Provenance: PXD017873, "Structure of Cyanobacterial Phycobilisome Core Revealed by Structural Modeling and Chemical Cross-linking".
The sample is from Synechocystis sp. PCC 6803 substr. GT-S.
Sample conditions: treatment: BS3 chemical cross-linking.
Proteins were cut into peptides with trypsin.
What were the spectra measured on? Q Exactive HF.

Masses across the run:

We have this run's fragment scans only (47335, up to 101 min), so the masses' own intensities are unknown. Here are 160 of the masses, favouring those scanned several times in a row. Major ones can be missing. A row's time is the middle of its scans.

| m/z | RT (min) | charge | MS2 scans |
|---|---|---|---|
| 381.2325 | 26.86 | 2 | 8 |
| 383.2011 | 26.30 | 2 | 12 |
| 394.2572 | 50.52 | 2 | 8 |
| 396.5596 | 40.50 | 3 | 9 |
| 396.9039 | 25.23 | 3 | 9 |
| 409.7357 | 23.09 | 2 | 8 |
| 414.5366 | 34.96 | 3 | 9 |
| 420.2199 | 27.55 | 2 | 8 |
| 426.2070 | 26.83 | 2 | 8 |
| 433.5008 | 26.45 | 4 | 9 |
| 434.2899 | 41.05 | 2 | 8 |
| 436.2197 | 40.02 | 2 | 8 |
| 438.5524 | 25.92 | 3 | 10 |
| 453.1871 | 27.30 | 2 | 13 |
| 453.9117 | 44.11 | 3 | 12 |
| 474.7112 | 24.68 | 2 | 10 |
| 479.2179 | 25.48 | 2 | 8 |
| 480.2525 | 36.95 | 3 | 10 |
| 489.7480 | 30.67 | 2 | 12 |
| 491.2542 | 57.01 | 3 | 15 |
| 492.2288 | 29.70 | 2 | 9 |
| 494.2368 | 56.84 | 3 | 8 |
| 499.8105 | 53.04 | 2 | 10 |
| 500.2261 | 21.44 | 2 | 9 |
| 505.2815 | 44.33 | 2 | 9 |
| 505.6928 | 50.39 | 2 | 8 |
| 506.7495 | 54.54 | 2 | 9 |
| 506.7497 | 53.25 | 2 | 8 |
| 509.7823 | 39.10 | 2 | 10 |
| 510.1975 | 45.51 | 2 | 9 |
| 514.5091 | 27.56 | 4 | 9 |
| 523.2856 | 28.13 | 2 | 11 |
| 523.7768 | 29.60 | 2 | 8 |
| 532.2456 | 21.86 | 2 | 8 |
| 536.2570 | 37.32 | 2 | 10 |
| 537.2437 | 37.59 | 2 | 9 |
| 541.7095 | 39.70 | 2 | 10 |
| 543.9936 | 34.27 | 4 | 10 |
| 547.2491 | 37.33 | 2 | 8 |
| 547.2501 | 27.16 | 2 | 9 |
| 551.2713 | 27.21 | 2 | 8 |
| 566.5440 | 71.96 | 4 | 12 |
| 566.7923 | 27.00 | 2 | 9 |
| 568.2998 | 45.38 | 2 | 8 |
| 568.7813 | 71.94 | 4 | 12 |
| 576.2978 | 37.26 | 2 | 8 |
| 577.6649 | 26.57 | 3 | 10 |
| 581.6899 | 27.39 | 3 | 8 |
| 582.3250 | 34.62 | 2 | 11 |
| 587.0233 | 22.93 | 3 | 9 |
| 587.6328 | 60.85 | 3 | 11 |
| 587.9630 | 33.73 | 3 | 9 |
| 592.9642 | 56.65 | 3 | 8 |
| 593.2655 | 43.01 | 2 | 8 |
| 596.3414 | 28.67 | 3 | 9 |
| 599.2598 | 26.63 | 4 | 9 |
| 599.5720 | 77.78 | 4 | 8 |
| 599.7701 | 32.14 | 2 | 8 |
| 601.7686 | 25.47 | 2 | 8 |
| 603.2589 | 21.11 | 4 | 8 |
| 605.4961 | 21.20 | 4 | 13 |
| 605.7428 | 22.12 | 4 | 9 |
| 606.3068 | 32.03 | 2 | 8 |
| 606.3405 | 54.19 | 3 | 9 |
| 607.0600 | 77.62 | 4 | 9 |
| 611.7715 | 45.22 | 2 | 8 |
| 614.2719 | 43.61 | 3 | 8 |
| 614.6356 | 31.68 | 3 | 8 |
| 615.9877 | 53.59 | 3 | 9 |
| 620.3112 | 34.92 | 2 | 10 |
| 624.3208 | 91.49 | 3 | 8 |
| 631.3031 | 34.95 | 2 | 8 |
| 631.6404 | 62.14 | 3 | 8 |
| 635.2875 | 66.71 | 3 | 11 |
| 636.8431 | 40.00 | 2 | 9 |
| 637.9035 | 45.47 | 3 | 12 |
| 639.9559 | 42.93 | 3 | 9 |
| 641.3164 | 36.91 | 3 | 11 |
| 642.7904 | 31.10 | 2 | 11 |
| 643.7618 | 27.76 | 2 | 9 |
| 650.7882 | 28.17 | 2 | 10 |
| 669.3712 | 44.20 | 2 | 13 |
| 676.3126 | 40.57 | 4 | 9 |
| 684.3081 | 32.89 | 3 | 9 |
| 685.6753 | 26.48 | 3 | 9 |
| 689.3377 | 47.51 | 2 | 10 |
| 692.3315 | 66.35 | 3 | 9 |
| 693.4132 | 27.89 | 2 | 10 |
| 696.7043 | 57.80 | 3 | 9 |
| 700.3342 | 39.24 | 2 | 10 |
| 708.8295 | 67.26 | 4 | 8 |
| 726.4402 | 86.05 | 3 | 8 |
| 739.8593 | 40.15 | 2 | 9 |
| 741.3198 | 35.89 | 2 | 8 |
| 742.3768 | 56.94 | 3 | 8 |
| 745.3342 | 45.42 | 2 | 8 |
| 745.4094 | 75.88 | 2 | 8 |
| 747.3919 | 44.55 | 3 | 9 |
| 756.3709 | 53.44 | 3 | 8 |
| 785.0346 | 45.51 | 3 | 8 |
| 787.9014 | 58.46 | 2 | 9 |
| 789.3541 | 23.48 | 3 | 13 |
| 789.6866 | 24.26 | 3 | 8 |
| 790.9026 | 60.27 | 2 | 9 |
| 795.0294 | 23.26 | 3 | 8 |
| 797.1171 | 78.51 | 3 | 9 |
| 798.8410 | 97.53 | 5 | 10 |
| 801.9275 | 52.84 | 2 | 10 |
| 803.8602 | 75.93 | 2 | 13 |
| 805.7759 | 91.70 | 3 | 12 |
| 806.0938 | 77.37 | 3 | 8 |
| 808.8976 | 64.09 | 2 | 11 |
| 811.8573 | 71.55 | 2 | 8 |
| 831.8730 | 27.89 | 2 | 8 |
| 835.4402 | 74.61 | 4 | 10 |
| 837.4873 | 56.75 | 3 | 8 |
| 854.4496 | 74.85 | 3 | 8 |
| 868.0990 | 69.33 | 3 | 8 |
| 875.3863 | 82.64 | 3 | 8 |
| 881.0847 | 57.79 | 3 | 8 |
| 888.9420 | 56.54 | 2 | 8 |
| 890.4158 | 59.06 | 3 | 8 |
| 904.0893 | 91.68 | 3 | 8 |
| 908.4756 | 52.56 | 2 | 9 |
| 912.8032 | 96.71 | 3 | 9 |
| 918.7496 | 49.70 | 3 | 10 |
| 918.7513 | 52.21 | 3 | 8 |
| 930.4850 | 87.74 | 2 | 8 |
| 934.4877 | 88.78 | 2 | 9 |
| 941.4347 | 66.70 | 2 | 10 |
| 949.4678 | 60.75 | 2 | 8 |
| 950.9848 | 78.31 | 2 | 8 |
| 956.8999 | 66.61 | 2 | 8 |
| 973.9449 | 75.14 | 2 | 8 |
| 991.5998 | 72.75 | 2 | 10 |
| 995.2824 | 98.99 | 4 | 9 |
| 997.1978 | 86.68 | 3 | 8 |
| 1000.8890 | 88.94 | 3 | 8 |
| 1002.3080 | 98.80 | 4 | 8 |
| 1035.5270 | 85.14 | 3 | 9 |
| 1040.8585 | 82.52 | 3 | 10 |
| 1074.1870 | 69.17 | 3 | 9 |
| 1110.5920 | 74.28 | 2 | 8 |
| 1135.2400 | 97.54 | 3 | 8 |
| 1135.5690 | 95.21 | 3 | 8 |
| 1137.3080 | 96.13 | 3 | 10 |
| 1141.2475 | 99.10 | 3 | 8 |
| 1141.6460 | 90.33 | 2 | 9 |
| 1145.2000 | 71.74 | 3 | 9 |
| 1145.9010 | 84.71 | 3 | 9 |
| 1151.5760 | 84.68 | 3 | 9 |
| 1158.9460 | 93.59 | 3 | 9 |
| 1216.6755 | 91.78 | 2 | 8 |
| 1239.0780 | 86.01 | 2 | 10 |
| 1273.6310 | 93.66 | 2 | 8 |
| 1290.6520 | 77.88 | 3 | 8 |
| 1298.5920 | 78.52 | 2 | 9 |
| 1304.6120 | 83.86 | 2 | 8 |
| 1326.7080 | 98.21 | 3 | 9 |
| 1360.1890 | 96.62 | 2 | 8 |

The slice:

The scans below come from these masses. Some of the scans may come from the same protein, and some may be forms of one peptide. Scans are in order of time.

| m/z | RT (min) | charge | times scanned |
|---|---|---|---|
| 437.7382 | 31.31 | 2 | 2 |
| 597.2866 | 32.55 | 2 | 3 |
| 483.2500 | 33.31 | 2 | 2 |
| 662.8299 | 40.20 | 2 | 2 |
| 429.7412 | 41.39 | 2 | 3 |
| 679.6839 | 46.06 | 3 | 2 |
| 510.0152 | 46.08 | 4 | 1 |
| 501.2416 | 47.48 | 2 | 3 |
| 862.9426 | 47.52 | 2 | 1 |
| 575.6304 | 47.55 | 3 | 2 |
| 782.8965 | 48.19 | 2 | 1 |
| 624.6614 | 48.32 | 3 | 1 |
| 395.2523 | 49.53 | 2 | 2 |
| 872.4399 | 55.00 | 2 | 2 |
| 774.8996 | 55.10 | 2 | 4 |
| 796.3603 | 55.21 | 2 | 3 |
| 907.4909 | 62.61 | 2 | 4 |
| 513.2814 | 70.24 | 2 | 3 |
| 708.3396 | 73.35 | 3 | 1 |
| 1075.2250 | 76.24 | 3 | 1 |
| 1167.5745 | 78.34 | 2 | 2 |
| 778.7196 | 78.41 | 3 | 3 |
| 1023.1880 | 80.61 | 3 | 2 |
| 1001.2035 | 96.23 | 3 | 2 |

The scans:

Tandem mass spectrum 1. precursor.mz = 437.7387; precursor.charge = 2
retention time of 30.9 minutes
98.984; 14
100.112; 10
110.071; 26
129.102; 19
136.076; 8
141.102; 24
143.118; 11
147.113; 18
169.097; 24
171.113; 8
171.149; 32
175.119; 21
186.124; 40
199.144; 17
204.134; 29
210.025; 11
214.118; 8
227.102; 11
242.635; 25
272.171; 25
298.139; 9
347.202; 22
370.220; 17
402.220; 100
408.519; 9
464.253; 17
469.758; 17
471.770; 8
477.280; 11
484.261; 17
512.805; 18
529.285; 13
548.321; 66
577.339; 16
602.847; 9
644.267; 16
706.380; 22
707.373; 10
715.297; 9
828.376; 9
Peak assignments:
- 147.11: y1
- 464.25: y4
- 577.34: y5
- 706.38: y6
- 402.22: y7^2
- 169.10: b2
- 298.14: b3
- 129.10: y1-H2O
- 370.22: y7-CH4SO^2
- 141.10: a2
Candidate: APELGLM(ox)K - 0.99
From: Glucose-1-phosphate adenylyltransferase (glgC, P52415)

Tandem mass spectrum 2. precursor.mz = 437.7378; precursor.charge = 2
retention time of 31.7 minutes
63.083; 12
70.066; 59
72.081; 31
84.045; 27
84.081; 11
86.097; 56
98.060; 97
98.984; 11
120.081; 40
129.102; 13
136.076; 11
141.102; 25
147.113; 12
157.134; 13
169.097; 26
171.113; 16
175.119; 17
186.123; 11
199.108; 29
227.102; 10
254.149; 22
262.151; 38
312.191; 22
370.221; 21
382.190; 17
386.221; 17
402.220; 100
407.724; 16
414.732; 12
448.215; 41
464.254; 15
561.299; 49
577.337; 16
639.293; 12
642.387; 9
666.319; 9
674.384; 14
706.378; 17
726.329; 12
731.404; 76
The same precursor as scan 1. The peaks in common include scan 1's b2, y1, y4, y5, y6 and y7^2.
Peak assignments:
- 147.11: y1
- 464.25: y4
- 577.34: y5
- 706.38: y6
- 402.22: y7^2
- 169.10: b2
- 129.10: y1-H2O
- 370.22: y7-CH4SO^2
- 141.10: a2
- 70.07: immonium P
- 84.05: immonium E-H2O
- 84.08: immonium K-NH3
- 86.10: immonium L/I
Candidate: APELGLM(ox)K - 0.99
From: Glucose-1-phosphate adenylyltransferase (glgC, P52415)

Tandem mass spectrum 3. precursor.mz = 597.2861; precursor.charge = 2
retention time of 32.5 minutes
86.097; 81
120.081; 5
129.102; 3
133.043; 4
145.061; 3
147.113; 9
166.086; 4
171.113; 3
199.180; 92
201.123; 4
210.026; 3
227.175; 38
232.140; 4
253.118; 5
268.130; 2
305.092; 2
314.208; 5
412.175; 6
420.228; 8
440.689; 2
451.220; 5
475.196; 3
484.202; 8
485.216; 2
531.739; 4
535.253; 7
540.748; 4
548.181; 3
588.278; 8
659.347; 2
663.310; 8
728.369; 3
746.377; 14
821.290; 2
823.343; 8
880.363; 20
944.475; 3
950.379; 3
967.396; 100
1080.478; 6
Peak assignments:
- 147.11: y1
- 420.23: y3
- 535.25: y4
- 663.31: y5
- 823.34: y6
- 412.18: y6^2
- 880.36: y7
- 440.69: y7^2
- 967.40: y8
- 484.20: y8^2
- 1080.48: y9
- 540.75: y9^2
- 227.18: b2
- 314.21: b3
- 129.10: y1-H2O
- 950.38: y8-NH3
- 475.20: y8-H2O^2
- 531.74: y9-H2O^2
- 199.18: a2
- 588.28: precursor-H2O^2
- 145.06: internal SG
- 201.12: internal LS
- 305.09: internal SGC(cam)
- 86.10: immonium L/I
- 133.04: immonium C(cam)
Candidate: LLSGC(cam)QDC(cam)LK - 0.99
From: 6,7-dimethyl-8-ribityllumazine synthase (ribH, P73527)

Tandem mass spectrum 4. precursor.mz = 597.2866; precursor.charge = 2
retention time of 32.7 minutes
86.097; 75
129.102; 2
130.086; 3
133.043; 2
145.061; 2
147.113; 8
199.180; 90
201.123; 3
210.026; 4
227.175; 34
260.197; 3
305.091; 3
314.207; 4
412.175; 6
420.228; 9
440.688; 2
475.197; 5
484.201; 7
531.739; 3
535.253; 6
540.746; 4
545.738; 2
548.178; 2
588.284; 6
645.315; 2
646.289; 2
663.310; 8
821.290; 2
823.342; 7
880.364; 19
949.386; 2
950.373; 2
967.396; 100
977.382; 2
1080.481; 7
Same precursor as scan 3 and at about the same time. Recurring here: scan 3's y6, y6^2, y7, y7^2, y8, y8^2, y9 and y9^2.
Peak assignments:
- 147.11: y1
- 260.20: y2
- 420.23: y3
- 535.25: y4
- 663.31: y5
- 823.34: y6
- 412.18: y6^2
- 880.36: y7
- 440.69: y7^2
- 967.40: y8
- 484.20: y8^2
- 1080.48: y9
- 540.75: y9^2
- 227.18: b2
- 314.21: b3
- 129.10: y1-H2O
- 130.09: y1-NH3
- 646.29: y5-NH3
- 949.39: y8-H2O
- 950.37: y8-NH3
- 475.20: y8-H2O^2
- 531.74: y9-H2O^2
- 199.18: a2
- 588.28: precursor-H2O^2
- 145.06: internal SG
- 201.12: internal LS
- 305.09: internal SGC(cam)
- 86.10: immonium L/I
- 133.04: immonium C(cam)
Candidate: LLSGC(cam)QDC(cam)LK - 0.99
From: 6,7-dimethyl-8-ribityllumazine synthase (ribH, P73527)

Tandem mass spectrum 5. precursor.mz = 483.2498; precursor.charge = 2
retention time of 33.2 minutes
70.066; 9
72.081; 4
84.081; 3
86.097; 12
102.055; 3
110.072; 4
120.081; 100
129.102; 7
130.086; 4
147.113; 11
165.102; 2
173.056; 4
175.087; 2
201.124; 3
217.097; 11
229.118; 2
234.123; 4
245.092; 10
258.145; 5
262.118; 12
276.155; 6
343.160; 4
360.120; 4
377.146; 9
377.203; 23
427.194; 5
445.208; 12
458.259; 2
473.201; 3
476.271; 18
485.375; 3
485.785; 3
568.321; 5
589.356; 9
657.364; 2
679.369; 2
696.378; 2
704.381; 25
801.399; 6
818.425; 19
Peak assignments:
- 147.11: y1
- 276.16: y2
- 377.20: y3
- 476.27: y4
- 589.36: y5
- 704.38: y6
- 818.43: y7
- 262.12: b2
- 377.15: b3
- 129.10: y1-H2O
- 130.09: y1-NH3
- 258.15: y2-H2O
- 458.26: y4-H2O
- 801.40: y7-NH3
- 245.09: b2-NH3
- 360.12: b3-NH3
- 473.20: b4-NH3
- 234.12: a2
- 201.12: internal VT
- 229.12: internal DL
- 343.16: internal NDL
- 72.08: immonium V
- 84.08: immonium K-NH3
- 86.10: immonium L/I
- 102.06: immonium E
- 120.08: immonium F
Candidate: FNDLVTEK - 0.99
From: 6,7-dimethyl-8-ribityllumazine synthase (ribH, P73527)

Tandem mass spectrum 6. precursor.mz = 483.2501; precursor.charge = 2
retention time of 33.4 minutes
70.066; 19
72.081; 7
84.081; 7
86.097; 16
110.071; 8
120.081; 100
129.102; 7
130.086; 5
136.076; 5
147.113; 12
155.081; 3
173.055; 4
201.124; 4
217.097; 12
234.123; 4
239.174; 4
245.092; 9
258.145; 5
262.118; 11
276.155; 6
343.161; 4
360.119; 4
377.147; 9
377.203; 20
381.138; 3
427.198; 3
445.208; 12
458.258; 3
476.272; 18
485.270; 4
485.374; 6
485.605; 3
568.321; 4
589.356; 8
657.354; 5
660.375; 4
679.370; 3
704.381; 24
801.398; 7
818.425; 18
Same precursor as scan 5 and at about the same time. Recurring here: that scan's b3, y1, y2, y3, y4, y5, y6 and y7.
Peak assignments:
- 147.11: y1
- 276.16: y2
- 377.20: y3
- 476.27: y4
- 589.36: y5
- 704.38: y6
- 818.43: y7
- 262.12: b2
- 377.15: b3
- 129.10: y1-H2O
- 130.09: y1-NH3
- 258.15: y2-H2O
- 458.26: y4-H2O
- 801.40: y7-NH3
- 245.09: b2-NH3
- 360.12: b3-NH3
- 234.12: a2
- 201.12: internal VT
- 343.16: internal NDL
- 72.08: immonium V
- 84.08: immonium K-NH3
- 86.10: immonium L/I
- 120.08: immonium F
Candidate: FNDLVTEK - 0.99
From: 6,7-dimethyl-8-ribityllumazine synthase (ribH, P73527)

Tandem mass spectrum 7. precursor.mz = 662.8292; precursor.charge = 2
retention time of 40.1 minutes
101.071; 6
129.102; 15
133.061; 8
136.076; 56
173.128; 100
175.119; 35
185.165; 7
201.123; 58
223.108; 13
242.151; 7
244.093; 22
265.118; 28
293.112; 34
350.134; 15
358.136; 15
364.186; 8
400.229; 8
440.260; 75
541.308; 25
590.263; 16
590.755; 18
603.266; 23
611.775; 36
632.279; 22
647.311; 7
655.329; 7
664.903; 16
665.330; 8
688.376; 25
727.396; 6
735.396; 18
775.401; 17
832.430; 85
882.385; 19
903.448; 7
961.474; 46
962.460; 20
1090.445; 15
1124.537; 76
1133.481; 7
Peak assignments:
- 175.12: y1
- 440.26: y4
- 541.31: y5
- 688.38: y6
- 775.40: y7
- 832.43: y8
- 961.47: y9
- 1124.54: y10
- 201.12: b2
- 364.19: b3
- 173.13: a2
- 265.12: internal YE-CO
- 293.11: internal YE
- 350.13: internal YEG
- 136.08: immonium Y
Candidate: TVYEGSFTPPAR - 0.99
From: 6,7-dimethyl-8-ribityllumazine synthase (ribH, P73527)

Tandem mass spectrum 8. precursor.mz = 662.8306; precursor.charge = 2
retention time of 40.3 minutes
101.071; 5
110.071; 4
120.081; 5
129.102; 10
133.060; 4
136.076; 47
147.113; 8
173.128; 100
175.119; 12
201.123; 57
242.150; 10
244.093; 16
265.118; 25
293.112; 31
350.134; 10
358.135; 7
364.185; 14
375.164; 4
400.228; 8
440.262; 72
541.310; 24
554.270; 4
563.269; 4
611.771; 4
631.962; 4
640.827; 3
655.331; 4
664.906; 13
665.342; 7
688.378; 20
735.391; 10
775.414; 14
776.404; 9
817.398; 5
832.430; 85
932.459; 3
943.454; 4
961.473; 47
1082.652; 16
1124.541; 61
Same precursor as scan 7 and at about the same time. Recurring here: scan 7's y1, y4, y5, y6, y7, y8, y9 and y10.
Peak assignments:
- 175.12: y1
- 440.26: y4
- 541.31: y5
- 688.38: y6
- 775.41: y7
- 832.43: y8
- 961.47: y9
- 1124.54: y10
- 201.12: b2
- 364.19: b3
- 173.13: a2
- 265.12: internal YE-CO
- 293.11: internal YE
- 350.13: internal YEG
- 120.08: immonium F
- 136.08: immonium Y
Candidate: TVYEGSFTPPAR - 0.99
From: 6,7-dimethyl-8-ribityllumazine synthase (ribH, P73527)

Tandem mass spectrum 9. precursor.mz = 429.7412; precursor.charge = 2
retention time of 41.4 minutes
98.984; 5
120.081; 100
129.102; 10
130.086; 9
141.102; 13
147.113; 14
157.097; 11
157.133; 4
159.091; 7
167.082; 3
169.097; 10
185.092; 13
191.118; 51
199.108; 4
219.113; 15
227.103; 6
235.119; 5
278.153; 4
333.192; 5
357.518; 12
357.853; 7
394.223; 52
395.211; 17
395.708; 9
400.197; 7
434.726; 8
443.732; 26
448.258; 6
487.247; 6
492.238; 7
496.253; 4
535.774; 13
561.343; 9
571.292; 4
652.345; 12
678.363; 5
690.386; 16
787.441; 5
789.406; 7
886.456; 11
Relative to scan 2, this peptide measures about 15.99 Da lighter. Recurring here: scan 2's b2 and y1. Moved by the same mass, divided by the ion's charge: scan 2's y4 to 448.26, y5 to 561.34, y6 to 690.39, y7^2 to 394.22.
Peak assignments:
- 147.11: y1
- 278.15: y2
- 448.26: y4
- 561.34: y5
- 690.39: y6
- 787.44: y7
- 394.22: y7^2
- 169.10: b2
- 129.10: y1-H2O
- 130.09: y1-NH3
- 141.10: a2
Candidate: APELGLMK - 0.99
From: Glucose-1-phosphate adenylyltransferase (glgC, P52415)

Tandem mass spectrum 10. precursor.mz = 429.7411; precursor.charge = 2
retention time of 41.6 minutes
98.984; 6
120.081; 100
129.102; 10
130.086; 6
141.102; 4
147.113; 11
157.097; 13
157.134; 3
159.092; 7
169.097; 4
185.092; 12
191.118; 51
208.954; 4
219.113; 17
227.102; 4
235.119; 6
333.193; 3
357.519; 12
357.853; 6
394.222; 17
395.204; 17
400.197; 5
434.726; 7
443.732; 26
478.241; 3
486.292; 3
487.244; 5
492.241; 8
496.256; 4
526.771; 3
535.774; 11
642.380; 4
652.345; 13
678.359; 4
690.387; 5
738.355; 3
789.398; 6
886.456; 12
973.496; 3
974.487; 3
The same precursor as scan 9 and at about the same time. The peaks in common include that scan's b2, y1, y6 and y7^2.
Peak assignments:
- 147.11: y1
- 690.39: y6
- 394.22: y7^2
- 169.10: b2
- 129.10: y1-H2O
- 130.09: y1-NH3
- 141.10: a2
Candidate: APELGLMK - 0.90
From: Glucose-1-phosphate adenylyltransferase (glgC, P52415)

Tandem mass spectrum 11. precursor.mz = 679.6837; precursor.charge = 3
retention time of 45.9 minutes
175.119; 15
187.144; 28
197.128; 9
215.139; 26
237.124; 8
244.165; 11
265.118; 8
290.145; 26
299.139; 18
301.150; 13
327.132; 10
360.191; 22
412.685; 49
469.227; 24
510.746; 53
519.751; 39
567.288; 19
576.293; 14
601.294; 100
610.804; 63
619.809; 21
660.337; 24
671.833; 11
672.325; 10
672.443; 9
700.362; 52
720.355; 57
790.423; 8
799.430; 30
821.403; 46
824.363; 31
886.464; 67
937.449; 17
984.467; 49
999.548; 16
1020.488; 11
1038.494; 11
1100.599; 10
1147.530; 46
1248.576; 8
Peak assignments:
- 175.12: y1
- 290.15: y2
- 601.29: y5
- 301.15: y5^2
- 700.36: y6
- 799.43: y7
- 886.46: y8
- 999.55: y9
- 1100.60: y10
- 824.36: b7
- 412.69: b7^2
- 937.45: b8
- 469.23: b8^2
- 1038.49: b9
- 519.75: b9^2
- 576.29: b10^2
- 619.81: b11^2
- 1020.49: b9-H2O
- 510.75: b9-H2O^2
- 567.29: b10-H2O^2
- 610.80: b11-H2O^2
- 660.34: b12-H2O^2
- 187.14: internal IT-CO
- 197.13: internal VP
- 215.14: internal IT
Candidate: HRETNADITLSVVPVDDR - 0.99
From: Glucose-1-phosphate adenylyltransferase (glgC, P52415)

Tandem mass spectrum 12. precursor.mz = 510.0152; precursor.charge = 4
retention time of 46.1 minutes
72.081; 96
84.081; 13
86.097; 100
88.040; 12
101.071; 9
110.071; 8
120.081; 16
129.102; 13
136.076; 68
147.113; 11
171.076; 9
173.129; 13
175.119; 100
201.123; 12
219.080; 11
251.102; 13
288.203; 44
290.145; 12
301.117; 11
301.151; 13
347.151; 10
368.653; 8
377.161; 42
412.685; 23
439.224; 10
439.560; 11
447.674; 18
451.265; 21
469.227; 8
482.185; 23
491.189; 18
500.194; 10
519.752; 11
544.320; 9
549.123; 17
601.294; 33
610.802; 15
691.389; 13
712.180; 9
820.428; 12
The same neutral mass as scan 11, in a different charge state and at about the same time. The peaks in common include scan 11's b7^2, b8^2, b9^2, y1, y2, y5 and y5^2.
Peak assignments:
- 175.12: y1
- 290.15: y2
- 601.29: y5
- 301.15: y5^2
- 412.69: b7^2
- 469.23: b8^2
- 519.75: b9^2
- 610.80: b11-H2O^2
- 173.13: internal LS-CO
- 201.12: internal LS
- 72.08: immonium V
- 86.10: immonium L/I
- 88.04: immonium D
- 110.07: immonium H
Candidate: HRETNADITLSVVPVDDR - 0.90
From: Glucose-1-phosphate adenylyltransferase (glgC, P52415)

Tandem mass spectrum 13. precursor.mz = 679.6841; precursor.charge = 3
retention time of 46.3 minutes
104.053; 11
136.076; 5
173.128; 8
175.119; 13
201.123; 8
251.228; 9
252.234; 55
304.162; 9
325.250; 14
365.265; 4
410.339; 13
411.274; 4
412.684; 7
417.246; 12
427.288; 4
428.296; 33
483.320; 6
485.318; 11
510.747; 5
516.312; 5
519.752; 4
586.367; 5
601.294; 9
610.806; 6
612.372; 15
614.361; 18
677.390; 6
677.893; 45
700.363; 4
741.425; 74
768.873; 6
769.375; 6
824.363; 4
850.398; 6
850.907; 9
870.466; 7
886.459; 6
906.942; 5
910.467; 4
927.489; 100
Same precursor as scan 11 and at about the same time. The peaks in common include scan 11's b7, b7^2, b9^2, y1, y5, y6 and y8.
Peak assignments:
- 175.12: y1
- 601.29: y5
- 700.36: y6
- 886.46: y8
- 824.36: b7
- 412.68: b7^2
- 519.75: b9^2
- 510.75: b9-H2O^2
- 610.81: b11-H2O^2
Candidate: HRETNADITLSVVPVDDR - 0.90
From: Glucose-1-phosphate adenylyltransferase (glgC, P52415)

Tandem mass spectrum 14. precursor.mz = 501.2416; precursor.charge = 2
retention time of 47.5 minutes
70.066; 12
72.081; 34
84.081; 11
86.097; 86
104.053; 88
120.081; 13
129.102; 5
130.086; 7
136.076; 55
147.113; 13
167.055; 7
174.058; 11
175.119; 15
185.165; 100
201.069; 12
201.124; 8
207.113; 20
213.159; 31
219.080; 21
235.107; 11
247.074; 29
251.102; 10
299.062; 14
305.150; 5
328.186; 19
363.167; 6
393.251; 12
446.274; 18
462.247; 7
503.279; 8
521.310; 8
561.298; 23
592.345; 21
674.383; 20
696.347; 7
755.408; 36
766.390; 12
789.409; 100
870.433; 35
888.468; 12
Peak assignments:
- 147.11: y1
- 393.25: y3
- 521.31: y4
- 592.35: y5
- 755.41: y6
- 870.43: y7
- 247.07: b2
- 129.10: y1-H2O
- 130.09: y1-NH3
- 219.08: a2
- 363.17: internal YAQ
- 72.08: immonium V
- 84.08: immonium K-NH3
- 104.05: immonium M
- 120.08: immonium F
- 136.08: immonium Y
Candidate: MDYAQFVK - 0.99
From: Glucose-1-phosphate adenylyltransferase (glgC, P52415)

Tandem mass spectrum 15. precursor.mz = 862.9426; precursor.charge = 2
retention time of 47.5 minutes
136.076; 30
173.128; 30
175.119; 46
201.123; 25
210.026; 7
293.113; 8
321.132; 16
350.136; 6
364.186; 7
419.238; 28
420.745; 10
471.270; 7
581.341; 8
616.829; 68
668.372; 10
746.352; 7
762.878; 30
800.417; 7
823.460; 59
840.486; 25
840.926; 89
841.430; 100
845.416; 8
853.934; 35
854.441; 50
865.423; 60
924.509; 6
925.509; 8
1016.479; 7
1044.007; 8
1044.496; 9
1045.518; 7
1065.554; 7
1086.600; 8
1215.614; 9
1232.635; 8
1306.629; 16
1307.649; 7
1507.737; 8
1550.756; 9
Relative to scan 8, this peptide measures about 400.22 Da heavier. Recurring here: that scan's b2, b3 and y1. Moved by the same mass: that scan's y4 to 840.49 (y7 here), y8 to 1232.64 (y11 here).
Peak assignments:
- 175.12: y1
- 419.24: y3
- 840.49: y7
- 420.75: y7^2
- 471.27: y8^2
- 1232.64: y11
- 616.83: y11^2
- 762.88: y13^2
- 201.12: b2
- 364.19: b3
- 1306.63: b12
- 1550.76: b14
- 823.46: y7-NH3
- 924.51: y8-NH3
- 1215.61: y11-NH3
- 1507.74: y13-NH3
- 173.13: a2
- 853.93: precursor-H2O^2
- 293.11: internal YE
- 350.14: internal YEG
- 136.08: immonium Y
- 854.44: precursor-H2O^2 M+1
Candidate: TVYEGSFTPPARPFR - 0.99
From: 6,7-dimethyl-8-ribityllumazine synthase (ribH, P73527)

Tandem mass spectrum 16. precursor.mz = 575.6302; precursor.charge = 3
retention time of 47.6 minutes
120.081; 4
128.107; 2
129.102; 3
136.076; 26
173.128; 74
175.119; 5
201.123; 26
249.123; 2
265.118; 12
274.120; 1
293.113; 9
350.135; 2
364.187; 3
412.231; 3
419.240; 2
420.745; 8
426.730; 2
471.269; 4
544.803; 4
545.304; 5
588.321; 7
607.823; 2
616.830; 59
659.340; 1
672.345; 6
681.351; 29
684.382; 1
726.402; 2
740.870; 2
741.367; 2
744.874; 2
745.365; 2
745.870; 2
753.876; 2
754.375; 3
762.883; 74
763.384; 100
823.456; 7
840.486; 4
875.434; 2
Same neutral mass as scan 15, at another charge and at about the same time. Shared peaks include scan 15's b3, y1, y3, y7, y7^2, y8^2, y11^2 and y13^2.
Peak assignments:
- 175.12: y1
- 419.24: y3
- 840.49: y7
- 420.75: y7^2
- 471.27: y8^2
- 544.80: y9^2
- 588.32: y10^2
- 616.83: y11^2
- 681.35: y12^2
- 762.88: y13^2
- 201.12: b2
- 364.19: b3
- 726.40: y6-NH3
- 823.46: y7-NH3
- 412.23: y7-NH3^2
- 607.82: y11-H2O^2
- 672.35: y12-H2O^2
- 753.88: y13-H2O^2
- 754.38: y13-NH3^2
- 173.13: a2
- 249.12: internal FT
- 265.12: internal YE-CO
- 293.11: internal YE
- 350.14: internal YEG
- 120.08: immonium F
- 136.08: immonium Y
- 545.30: y9^2 M+1
- 763.38: y13^2 M+1
Candidate: TVYEGSFTPPARPFR - 0.99
From: 6,7-dimethyl-8-ribityllumazine synthase (ribH, P73527)

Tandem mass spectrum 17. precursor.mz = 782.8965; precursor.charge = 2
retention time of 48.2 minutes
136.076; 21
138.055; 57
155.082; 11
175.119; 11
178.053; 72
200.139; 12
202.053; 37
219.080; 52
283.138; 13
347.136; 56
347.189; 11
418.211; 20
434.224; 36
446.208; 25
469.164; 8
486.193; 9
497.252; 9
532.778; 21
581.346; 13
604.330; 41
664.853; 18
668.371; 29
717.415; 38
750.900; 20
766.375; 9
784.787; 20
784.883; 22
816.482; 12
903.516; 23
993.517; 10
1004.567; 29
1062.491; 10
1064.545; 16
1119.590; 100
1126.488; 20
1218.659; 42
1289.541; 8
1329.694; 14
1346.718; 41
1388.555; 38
Peak assignments:
- 347.19: y3
- 434.22: y4
- 604.33: y6
- 717.42: y7
- 816.48: y8
- 903.52: y9
- 1004.57: y10
- 1119.59: y11
- 1218.66: y12
- 1346.72: y13
- 219.08: b2
- 347.14: b3
- 446.21: b4
- 1329.69: y13-NH3
- 664.85: y13-H2O^2
- 155.08: b2-CH4SO
- 283.14: b3-CH4SO
- 418.21: a4
- 750.90: precursor-CH4SO^2
Candidate: AM(ox)QVDTSVLGLSAEK - 0.99
From: Glucose-1-phosphate adenylyltransferase (glgC, P52415)

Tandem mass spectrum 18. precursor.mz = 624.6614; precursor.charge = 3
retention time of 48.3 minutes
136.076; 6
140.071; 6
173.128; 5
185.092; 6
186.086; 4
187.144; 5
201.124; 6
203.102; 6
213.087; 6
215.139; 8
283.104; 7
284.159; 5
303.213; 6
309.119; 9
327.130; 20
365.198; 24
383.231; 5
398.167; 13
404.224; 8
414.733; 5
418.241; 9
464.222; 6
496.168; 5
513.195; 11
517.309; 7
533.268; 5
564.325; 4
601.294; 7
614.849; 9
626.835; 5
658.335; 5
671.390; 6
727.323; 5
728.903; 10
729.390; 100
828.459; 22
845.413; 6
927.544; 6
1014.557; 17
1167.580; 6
Peak assignments:
- 303.21: y2
- 418.24: y3
- 533.27: y4
- 729.39: y6
- 365.20: y6^2
- 828.46: y7
- 414.73: y7^2
- 1014.56: y9
- 564.33: y10^2
- 614.85: y11^2
- 671.39: y12^2
- 728.90: y13^2
- 213.09: b2-H2O
- 327.13: b3-H2O
- 398.17: b4-H2O
- 513.20: b5-H2O
- 727.32: b7-H2O
- 203.10: a2
- 173.13: internal LS-CO
- 186.09: internal NA
- 187.14: internal IT-CO
- 201.12: internal LS
- 215.14: internal IT
- 383.23: internal SVVP
Candidate: ETNADITLSVVPVDDRK - 0.99
From: Glucose-1-phosphate adenylyltransferase (glgC, P52415)

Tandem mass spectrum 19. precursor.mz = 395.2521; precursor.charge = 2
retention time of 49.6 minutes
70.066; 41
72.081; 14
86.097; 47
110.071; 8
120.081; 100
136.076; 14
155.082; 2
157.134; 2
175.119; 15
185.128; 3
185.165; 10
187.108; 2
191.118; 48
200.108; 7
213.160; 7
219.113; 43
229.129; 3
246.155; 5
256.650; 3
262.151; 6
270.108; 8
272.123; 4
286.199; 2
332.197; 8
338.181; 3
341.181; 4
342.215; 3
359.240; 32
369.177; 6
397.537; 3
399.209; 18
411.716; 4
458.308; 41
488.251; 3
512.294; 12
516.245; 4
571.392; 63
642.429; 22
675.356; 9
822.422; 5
Peak assignments:
- 175.12: y1
- 246.16: y2
- 359.24: y3
- 458.31: y4
- 571.39: y5
- 286.20: y5^2
- 642.43: y6
- 219.11: b2
- 332.20: b3
- 229.13: y2-NH3
- 342.22: y3-NH3
- 191.12: a2
- 157.13: internal AL-CO
- 185.13: internal AL
- 185.17: internal LV-CO
- 213.16: internal LV
- 72.08: immonium V
- 86.10: immonium L/I
- 120.08: immonium F
Candidate: FALVIAR - 0.99
From: 6,7-dimethyl-8-ribityllumazine synthase (ribH, P73527)

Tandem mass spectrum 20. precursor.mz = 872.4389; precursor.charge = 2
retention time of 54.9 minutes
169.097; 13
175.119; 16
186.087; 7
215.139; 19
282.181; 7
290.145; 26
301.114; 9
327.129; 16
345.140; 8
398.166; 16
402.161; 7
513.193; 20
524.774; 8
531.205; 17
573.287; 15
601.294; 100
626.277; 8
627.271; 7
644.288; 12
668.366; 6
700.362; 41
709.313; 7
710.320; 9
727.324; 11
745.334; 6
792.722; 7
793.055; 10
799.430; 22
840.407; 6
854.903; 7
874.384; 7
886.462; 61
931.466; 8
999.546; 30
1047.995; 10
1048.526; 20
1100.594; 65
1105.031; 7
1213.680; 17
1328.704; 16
Relative to scan 18, the neutral mass is about 128.10 Da lighter. Shifted by that mass: that scan's y2 to 175.12 (y1 here), y3 to 290.15 (y2 here), y6 to 601.29 (y5 here), y7 to 700.36 (y6 here), y9 to 886.46 (y8 here).
Peak assignments:
- 175.12: y1
- 290.15: y2
- 601.29: y5
- 700.36: y6
- 799.43: y7
- 886.46: y8
- 999.55: y9
- 1100.59: y10
- 1213.68: y11
- 1328.70: y12
- 345.14: b3
- 531.21: b5
- 644.29: b6
- 745.33: b7
- 327.13: b3-H2O
- 398.17: b4-H2O
- 513.19: b5-H2O
- 626.28: b6-H2O
- 727.32: b7-H2O
- 840.41: b8-H2O
- 186.09: internal NA
- 215.14: internal IT
- 301.11: internal NAD
- 402.16: internal TNAD
Candidate: ETNADITLSVVPVDDR - 0.99
From: Glucose-1-phosphate adenylyltransferase (glgC, P52415)

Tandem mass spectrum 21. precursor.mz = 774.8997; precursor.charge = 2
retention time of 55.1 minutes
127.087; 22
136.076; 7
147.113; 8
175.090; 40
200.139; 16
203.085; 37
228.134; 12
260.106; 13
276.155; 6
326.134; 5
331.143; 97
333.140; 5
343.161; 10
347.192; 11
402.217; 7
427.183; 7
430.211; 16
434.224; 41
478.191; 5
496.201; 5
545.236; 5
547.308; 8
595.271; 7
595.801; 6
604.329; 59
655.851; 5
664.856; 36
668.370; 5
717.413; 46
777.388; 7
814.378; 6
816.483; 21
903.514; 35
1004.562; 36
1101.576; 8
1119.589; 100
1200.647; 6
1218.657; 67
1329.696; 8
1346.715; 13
Compared with scan 17, the neutral mass is about 15.99 Da lighter. Shared peaks include that scan's y6, y7, y8, y9, y10, y11, y12 and y13. Shifted by that mass: that scan's b2 to 203.09, b3 to 331.14, b4 to 430.21.
Peak assignments:
- 147.11: y1
- 276.16: y2
- 347.19: y3
- 434.22: y4
- 547.31: y5
- 604.33: y6
- 717.41: y7
- 816.48: y8
- 903.51: y9
- 1004.56: y10
- 1119.59: y11
- 1218.66: y12
- 1346.72: y13
- 203.09: b2
- 331.14: b3
- 430.21: b4
- 545.24: b5
- 1101.58: y11-H2O
- 1200.65: y12-H2O
- 1329.70: y13-NH3
- 664.86: y13-H2O^2
- 814.38: b8-H2O
- 175.09: a2
- 402.22: a4
- 200.14: internal QV-CO
- 228.13: internal QV
- 260.11: internal MQ
- 343.16: internal QVD
Candidate: AMQVDTSVLGLSAEK - 0.99
From: Glucose-1-phosphate adenylyltransferase (glgC, P52415)

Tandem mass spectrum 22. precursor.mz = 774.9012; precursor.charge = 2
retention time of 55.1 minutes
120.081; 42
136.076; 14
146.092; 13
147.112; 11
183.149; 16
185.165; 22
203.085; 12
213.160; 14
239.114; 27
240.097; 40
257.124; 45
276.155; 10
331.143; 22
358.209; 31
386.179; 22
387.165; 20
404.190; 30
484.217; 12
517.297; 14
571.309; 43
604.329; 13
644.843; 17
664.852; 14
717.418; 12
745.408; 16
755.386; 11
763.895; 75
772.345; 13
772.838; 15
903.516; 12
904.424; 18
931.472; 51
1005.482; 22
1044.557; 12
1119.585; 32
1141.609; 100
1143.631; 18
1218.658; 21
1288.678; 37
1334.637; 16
The same precursor as scan 21 and at about the same time. The peaks in common include that scan's b3, y1, y2, y6, y7, y9, y11 and y12.
Peak assignments:
- 147.11: y1
- 276.16: y2
- 604.33: y6
- 717.42: y7
- 903.52: y9
- 1119.59: y11
- 1218.66: y12
- 203.09: b2
- 331.14: b3
- 664.85: y13-H2O^2
Candidate: AMQVDTSVLGLSAEK - 0.99
From: Glucose-1-phosphate adenylyltransferase (glgC, P52415)

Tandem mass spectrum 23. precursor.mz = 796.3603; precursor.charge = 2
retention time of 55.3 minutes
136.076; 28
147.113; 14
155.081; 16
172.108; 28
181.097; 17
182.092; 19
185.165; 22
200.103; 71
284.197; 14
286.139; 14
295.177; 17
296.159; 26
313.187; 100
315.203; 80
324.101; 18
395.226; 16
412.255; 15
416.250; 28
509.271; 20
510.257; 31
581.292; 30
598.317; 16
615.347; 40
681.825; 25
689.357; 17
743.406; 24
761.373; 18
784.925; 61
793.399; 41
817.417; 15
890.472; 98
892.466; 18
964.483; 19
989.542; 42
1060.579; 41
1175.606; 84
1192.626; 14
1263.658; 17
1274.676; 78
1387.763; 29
Peak assignments:
- 689.36: y7
- 817.42: y8
- 964.48: y9
- 681.83: y12^2
Candidate: DNPDWFQGTADAVR - 0.90
From: Glucose-1-phosphate adenylyltransferase (glgC, P52415)

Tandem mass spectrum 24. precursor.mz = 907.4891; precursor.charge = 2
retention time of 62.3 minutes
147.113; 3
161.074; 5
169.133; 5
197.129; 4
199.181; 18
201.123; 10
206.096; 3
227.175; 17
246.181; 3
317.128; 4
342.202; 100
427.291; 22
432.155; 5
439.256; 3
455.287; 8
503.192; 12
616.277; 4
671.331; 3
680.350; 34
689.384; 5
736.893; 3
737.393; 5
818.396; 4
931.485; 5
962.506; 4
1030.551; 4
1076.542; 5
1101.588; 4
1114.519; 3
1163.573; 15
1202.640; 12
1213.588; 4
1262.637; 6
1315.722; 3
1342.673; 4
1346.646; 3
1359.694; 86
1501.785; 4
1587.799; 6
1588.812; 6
Peak assignments:
- 147.11: y1
- 246.18: y2
- 689.38: y6
- 962.51: y8
- 1076.54: y9
- 1163.57: y10
- 1262.64: y11
- 1359.69: y12
- 680.35: y12^2
- 736.89: y13^2
- 1587.80: y14
- 227.18: b2
- 342.20: b3
- 455.29: b4
- 1342.67: y12-NH3
- 199.18: a2
- 427.29: a4
- 169.13: internal PV-CO
- 197.13: internal PV
- 439.26: internal IDIP
- 737.39: y13^2 M+1
- 1588.81: y14 M+1
Candidate: LIDIPVSNC(cam)INSEIVK - 0.99
From: Glucose-1-phosphate adenylyltransferase (glgC, P52415)

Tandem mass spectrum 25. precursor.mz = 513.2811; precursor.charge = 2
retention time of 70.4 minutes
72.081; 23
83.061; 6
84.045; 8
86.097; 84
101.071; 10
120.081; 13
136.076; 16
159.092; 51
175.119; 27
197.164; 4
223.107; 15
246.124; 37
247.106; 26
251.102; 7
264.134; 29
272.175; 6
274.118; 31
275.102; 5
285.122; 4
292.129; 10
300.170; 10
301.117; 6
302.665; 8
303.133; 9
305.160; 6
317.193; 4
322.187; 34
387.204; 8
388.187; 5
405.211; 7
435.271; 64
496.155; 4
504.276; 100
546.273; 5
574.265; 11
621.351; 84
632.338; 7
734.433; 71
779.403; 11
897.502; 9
Peak assignments:
- 175.12: y1
- 322.19: y2
- 435.27: y3
- 621.35: y4
- 734.43: y5
- 897.50: y6
- 292.13: b2
- 405.21: b3
- 305.16: y2-NH3
- 302.67: y4-NH3^2
- 274.12: b2-H2O
- 275.10: b2-NH3
- 387.20: b3-H2O
- 388.19: b3-NH3
- 574.27: b4-NH3
- 101.07: a1
- 264.13: a2
- 504.28: precursor-H2O^2
- 272.18: internal LW-CO
- 300.17: internal LW
- 84.05: immonium Q-NH3
- 86.10: immonium L/I
- 120.08: immonium F
- 136.08: immonium Y
- 159.09: immonium W
Candidate: QYLWLFR - 0.99
From: Glucose-1-phosphate adenylyltransferase (glgC, P52415)

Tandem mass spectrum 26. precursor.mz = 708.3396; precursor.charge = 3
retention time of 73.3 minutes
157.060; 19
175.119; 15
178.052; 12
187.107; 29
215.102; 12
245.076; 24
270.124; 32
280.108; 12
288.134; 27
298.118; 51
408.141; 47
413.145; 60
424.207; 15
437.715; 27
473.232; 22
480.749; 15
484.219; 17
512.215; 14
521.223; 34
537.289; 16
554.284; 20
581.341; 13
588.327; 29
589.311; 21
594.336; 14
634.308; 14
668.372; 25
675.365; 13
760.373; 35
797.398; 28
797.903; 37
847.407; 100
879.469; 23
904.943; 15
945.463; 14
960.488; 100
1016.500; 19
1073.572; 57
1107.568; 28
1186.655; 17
Peak assignments:
- 175.12: y1
- 588.33: y4
- 760.37: y6
- 847.41: y7
- 424.21: y7^2
- 960.49: y8
- 480.75: y8^2
- 1073.57: y9
- 537.29: y9^2
- 1186.66: y10
- 675.37: y11^2
- 797.40: y13^2
- 298.12: b2-H2O
- 413.15: b3-H2O
- 512.22: b4-H2O
- 288.13: a2
- 187.11: internal DV-CO
- 215.10: internal DV
- 245.08: internal DE
- 408.14: internal DEY
- 521.22: internal DEYL
- 797.90: y13^2 M+1
Candidate: EWDVDEYLILSGDHLYR - 0.99
From: Glucose-1-phosphate adenylyltransferase (glgC, P52415)

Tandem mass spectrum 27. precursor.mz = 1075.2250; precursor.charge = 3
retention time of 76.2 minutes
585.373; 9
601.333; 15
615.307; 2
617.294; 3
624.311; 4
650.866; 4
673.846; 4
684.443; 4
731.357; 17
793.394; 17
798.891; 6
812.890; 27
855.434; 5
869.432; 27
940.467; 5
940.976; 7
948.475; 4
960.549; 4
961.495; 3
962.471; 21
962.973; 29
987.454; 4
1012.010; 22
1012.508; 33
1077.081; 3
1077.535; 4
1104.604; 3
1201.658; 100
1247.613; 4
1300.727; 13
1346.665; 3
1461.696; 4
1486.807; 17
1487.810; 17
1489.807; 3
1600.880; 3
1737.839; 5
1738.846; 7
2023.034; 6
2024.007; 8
Peak assignments:
- 585.37: y5
- 684.44: y6
- 960.55: y8
- 1104.60: y10
- 1201.66: y11
- 601.33: y11^2
- 1300.73: y12
- 650.87: y12^2
- 1486.81: y13
- 793.39: b7
- 1247.61: b12
- 624.31: b12^2
- 673.85: b13^2
- 1461.70: b14
- 731.36: b14^2
- 812.89: b15^2
- 869.43: b16^2
- 962.47: b17^2
- 1012.01: b18^2
- 615.31: b12-H2O^2
- 617.29: internal PGSFEV
- 962.97: b17^2 M+1
- 1012.51: b18^2 M+1
- 1487.81: y13 M+1
Candidate: RHGIDVDPAGTQVDYIWVPGSFEVPLVTR - 0.90
From: 6,7-dimethyl-8-ribityllumazine synthase (ribH, P73527)

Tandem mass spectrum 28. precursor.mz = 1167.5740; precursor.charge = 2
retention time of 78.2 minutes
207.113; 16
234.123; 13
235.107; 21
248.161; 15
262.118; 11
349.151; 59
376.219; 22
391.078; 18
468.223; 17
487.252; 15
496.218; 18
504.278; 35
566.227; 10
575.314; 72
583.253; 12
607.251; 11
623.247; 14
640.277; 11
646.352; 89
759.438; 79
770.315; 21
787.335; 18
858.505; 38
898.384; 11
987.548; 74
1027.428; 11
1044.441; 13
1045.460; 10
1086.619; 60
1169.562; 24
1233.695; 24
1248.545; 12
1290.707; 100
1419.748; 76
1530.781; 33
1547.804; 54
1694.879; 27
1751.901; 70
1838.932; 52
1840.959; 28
Peak assignments:
- 248.16: y2
- 376.22: y3
- 504.28: y4
- 575.31: y5
- 646.35: y6
- 759.44: y7
- 858.51: y8
- 987.55: y9
- 1086.62: y10
- 1233.70: y11
- 1290.71: y12
- 1419.75: y13
- 1547.80: y14
- 1694.88: y15
- 1751.90: y16
- 1838.93: y17
- 235.11: b2
- 349.15: b3
- 496.22: b4
- 583.25: b5
- 640.28: b6
- 787.34: b7
- 1044.44: b9
- 1248.55: b11
- 487.25: y4-NH3
- 1530.78: y14-NH3
- 566.23: b5-NH3
- 623.25: b6-NH3
- 770.32: b7-NH3
- 898.38: b8-NH3
- 1027.43: b9-NH3
- 207.11: a2
- 468.22: a4
- 234.12: internal NF-CO
- 262.12: internal NF
Candidate: AYNFSGFQEGFVEVLAAQQTK - 0.99
From: Glucose-1-phosphate adenylyltransferase (glgC, P52415)

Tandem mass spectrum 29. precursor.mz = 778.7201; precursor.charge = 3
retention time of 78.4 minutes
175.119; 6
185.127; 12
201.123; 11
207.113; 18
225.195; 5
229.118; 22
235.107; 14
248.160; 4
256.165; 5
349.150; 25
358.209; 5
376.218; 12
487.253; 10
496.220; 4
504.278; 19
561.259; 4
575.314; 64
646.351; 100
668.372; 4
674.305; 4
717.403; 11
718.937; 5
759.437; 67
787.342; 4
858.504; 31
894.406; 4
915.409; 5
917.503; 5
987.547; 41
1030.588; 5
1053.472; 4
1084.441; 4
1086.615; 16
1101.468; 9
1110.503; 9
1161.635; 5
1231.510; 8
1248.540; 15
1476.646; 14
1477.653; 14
Same neutral mass as scan 28, at another charge and at about the same time. Recurring here: scan 28's y3, y4, y5, y6, y7, y8, y9 and y10.
Peak assignments:
- 248.16: y2
- 376.22: y3
- 504.28: y4
- 575.31: y5
- 646.35: y6
- 759.44: y7
- 858.50: y8
- 987.55: y9
- 1086.62: y10
- 235.11: b2
- 349.15: b3
- 496.22: b4
- 787.34: b7
- 915.41: b8
- 1101.47: b10
- 1248.54: b11
- 1476.65: b13
- 358.21: y3-H2O
- 487.25: y4-NH3
- 1084.44: b10-NH3
- 1231.51: b11-NH3
- 207.11: a2
- 185.13: internal LA
- 201.12: internal VE-CO
- 229.12: internal VE
- 256.17: internal LAA
- 1477.65: b13 M+1
Candidate: AYNFSGFQEGFVEVLAAQQTK - 0.99
From: Glucose-1-phosphate adenylyltransferase (glgC, P52415)

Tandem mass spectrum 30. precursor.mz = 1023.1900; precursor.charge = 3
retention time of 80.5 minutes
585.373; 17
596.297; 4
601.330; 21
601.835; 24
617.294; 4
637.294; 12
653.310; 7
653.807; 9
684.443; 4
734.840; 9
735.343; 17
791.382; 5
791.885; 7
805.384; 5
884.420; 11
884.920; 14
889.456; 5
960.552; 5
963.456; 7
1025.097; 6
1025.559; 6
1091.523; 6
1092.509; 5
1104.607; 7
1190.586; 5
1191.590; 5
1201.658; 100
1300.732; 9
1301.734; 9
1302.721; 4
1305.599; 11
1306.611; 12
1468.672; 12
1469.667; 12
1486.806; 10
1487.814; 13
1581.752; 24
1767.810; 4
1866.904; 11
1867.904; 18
Relative to scan 27, this peptide measures about 156.10 Da lighter. Shared peaks include that scan's y5, y6, y8, y10, y11, y11^2, y12 and y13. Moved by the same mass, divided by the ion's charge: that scan's b7 to 637.29 (b6 here), b12 to 1091.52 (b11 here), b14 to 1305.60 (b13 here), b14^2 to 653.31 (b13^2 here), b15^2 to 734.84 (b14^2 here).
Peak assignments:
- 585.37: y5
- 684.44: y6
- 960.55: y8
- 1104.61: y10
- 1201.66: y11
- 601.33: y11^2
- 1300.73: y12
- 1486.81: y13
- 637.29: b6
- 805.38: b8
- 963.46: b10
- 1091.52: b11
- 1190.59: b12
- 1305.60: b13
- 653.31: b13^2
- 1468.67: b14
- 734.84: b14^2
- 1581.75: b15
- 791.38: b15^2
- 884.42: b16^2
- 1866.90: b17
- 617.29: internal PGSFEV
- 601.84: y11^2 M+1
- 653.81: b13^2 M+1
- 791.89: b15^2 M+1
- 884.92: b16^2 M+1
- 1191.59: b12 M+1
- 1301.73: y12 M+1
- 1306.61: b13 M+1
- 1469.67: b14 M+1
- 1487.81: y13 M+1
- 1867.90: b17 M+1
Candidate: HGIDVDPAGTQVDYIWVPGSFEVPLVTR - 0.99
From: 6,7-dimethyl-8-ribityllumazine synthase (ribH, P73527)

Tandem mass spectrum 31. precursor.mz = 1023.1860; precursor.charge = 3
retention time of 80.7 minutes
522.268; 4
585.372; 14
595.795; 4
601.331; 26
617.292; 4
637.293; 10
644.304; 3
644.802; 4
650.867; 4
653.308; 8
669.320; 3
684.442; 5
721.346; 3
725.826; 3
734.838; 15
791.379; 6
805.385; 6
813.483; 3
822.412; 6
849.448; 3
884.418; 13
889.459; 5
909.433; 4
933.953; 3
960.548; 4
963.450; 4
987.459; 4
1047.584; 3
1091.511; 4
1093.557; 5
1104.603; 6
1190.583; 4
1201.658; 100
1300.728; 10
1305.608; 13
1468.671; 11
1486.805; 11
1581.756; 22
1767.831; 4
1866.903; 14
The same precursor as scan 30 and at about the same time. Shared peaks include that scan's y5, y6, y8, y10, y11, y11^2, y12 and y13.
Peak assignments:
- 585.37: y5
- 684.44: y6
- 813.48: y7
- 960.55: y8
- 1047.58: y9
- 1104.60: y10
- 1201.66: y11
- 601.33: y11^2
- 1300.73: y12
- 650.87: y12^2
- 1486.81: y13
- 522.27: b5
- 637.29: b6
- 805.39: b8
- 963.45: b10
- 1091.51: b11
- 1190.58: b12
- 595.80: b12^2
- 1305.61: b13
- 653.31: b13^2
- 1468.67: b14
- 734.84: b14^2
- 1581.76: b15
- 791.38: b15^2
- 1767.83: b16
- 884.42: b16^2
- 1866.90: b17
- 933.95: b17^2
- 644.30: b13-H2O^2
- 617.29: internal PGSFEV
- 644.80: b13-H2O^2 M+1
Candidate: HGIDVDPAGTQVDYIWVPGSFEVPLVTR - 0.99
From: 6,7-dimethyl-8-ribityllumazine synthase (ribH, P73527)

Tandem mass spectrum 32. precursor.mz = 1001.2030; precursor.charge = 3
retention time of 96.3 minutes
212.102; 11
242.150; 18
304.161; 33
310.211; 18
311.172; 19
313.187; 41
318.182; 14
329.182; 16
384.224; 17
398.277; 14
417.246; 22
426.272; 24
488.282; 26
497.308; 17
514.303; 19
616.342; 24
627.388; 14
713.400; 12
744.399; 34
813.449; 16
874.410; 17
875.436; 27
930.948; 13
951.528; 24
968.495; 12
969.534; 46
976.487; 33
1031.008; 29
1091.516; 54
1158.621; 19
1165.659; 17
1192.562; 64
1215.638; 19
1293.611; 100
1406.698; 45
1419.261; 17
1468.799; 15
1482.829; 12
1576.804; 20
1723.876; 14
Peak assignments:
- 304.16: y2
- 417.25: y3
- 488.28: y4
- 616.34: y5
- 744.40: y6
- 875.44: y7
- 976.49: y8
- 1091.52: y9
- 1192.56: y10
- 1293.61: y11
- 1406.70: y12
- 1576.80: y14
- 1723.88: y15
- 242.15: b3
- 313.19: b4
- 426.27: b5
- 497.31: b6
- 813.45: b9
- 969.53: b11
- 1165.66: b13
- 1482.83: b16
- 951.53: b11-H2O
- 398.28: a5
- 310.21: internal PVI
- 318.18: internal IFG
- 514.30: internal PVIFG
- 627.39: internal PVIFGI
Candidate: GIAAIASQTGVPVIFGILTTDTMQQALER - 0.99
From: 6,7-dimethyl-8-ribityllumazine synthase (ribH, P73527)

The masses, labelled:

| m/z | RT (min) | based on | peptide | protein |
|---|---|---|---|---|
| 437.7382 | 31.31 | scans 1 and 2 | APELGLM(ox)K | glgC |
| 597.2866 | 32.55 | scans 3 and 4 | LLSGC(cam)QDC(cam)LK | ribH |
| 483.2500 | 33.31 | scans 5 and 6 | FNDLVTEK | ribH |
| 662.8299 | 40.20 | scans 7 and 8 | TVYEGSFTPPAR | ribH |
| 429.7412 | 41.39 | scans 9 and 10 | APELGLMK | glgC |
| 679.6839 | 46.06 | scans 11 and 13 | HRETNADITLSVVPVDDR | glgC |
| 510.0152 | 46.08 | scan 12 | HRETNADITLSVVPVDDR | glgC |
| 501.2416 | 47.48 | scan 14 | MDYAQFVK | glgC |
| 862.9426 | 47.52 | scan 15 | TVYEGSFTPPARPFR | ribH |
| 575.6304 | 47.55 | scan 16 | TVYEGSFTPPARPFR | ribH |
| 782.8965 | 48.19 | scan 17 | AM(ox)QVDTSVLGLSAEK | glgC |
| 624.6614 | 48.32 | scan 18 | ETNADITLSVVPVDDRK | glgC |
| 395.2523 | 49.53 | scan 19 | FALVIAR | ribH |
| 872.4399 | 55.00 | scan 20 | ETNADITLSVVPVDDR | glgC |
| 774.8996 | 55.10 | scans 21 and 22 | AMQVDTSVLGLSAEK | glgC |
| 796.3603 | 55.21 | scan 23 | DNPDWFQGTADAVR | glgC |
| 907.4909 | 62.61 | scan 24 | LIDIPVSNC(cam)INSEIVK | glgC |
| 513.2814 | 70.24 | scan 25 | QYLWLFR | glgC |
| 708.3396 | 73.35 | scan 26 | EWDVDEYLILSGDHLYR | glgC |
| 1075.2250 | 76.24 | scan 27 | RHGIDVDPAGTQVDYIWVPGSFEVPLVTR | ribH |
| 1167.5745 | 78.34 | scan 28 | AYNFSGFQEGFVEVLAAQQTK | glgC |
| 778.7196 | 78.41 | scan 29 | AYNFSGFQEGFVEVLAAQQTK | glgC |
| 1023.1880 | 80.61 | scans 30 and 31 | HGIDVDPAGTQVDYIWVPGSFEVPLVTR | ribH |
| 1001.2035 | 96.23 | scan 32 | GIAAIASQTGVPVIFGILTTDTMQQALER | ribH |

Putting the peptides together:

- Scans 1, 2, 9, 10, 11, 12, 13, 14, 17, 18, 20, 21, 22, 23, 24, 25, 26, 28 and 29: 11 peptides of Glucose-1-phosphate adenylyltransferase (glgC, P52415). These scans cover residues 47-62, 81-147, 149-175 and 196-210 of its 439 residues.
- Scans 3, 4, 5, 6, 7, 8, 15, 16, 19, 27, 30, 31 and 32: 8 peptides of 6,7-dimethyl-8-ribityllumazine synthase (ribH, P73527). These scans cover residues 2-70 and 105-133 of its 164 residues.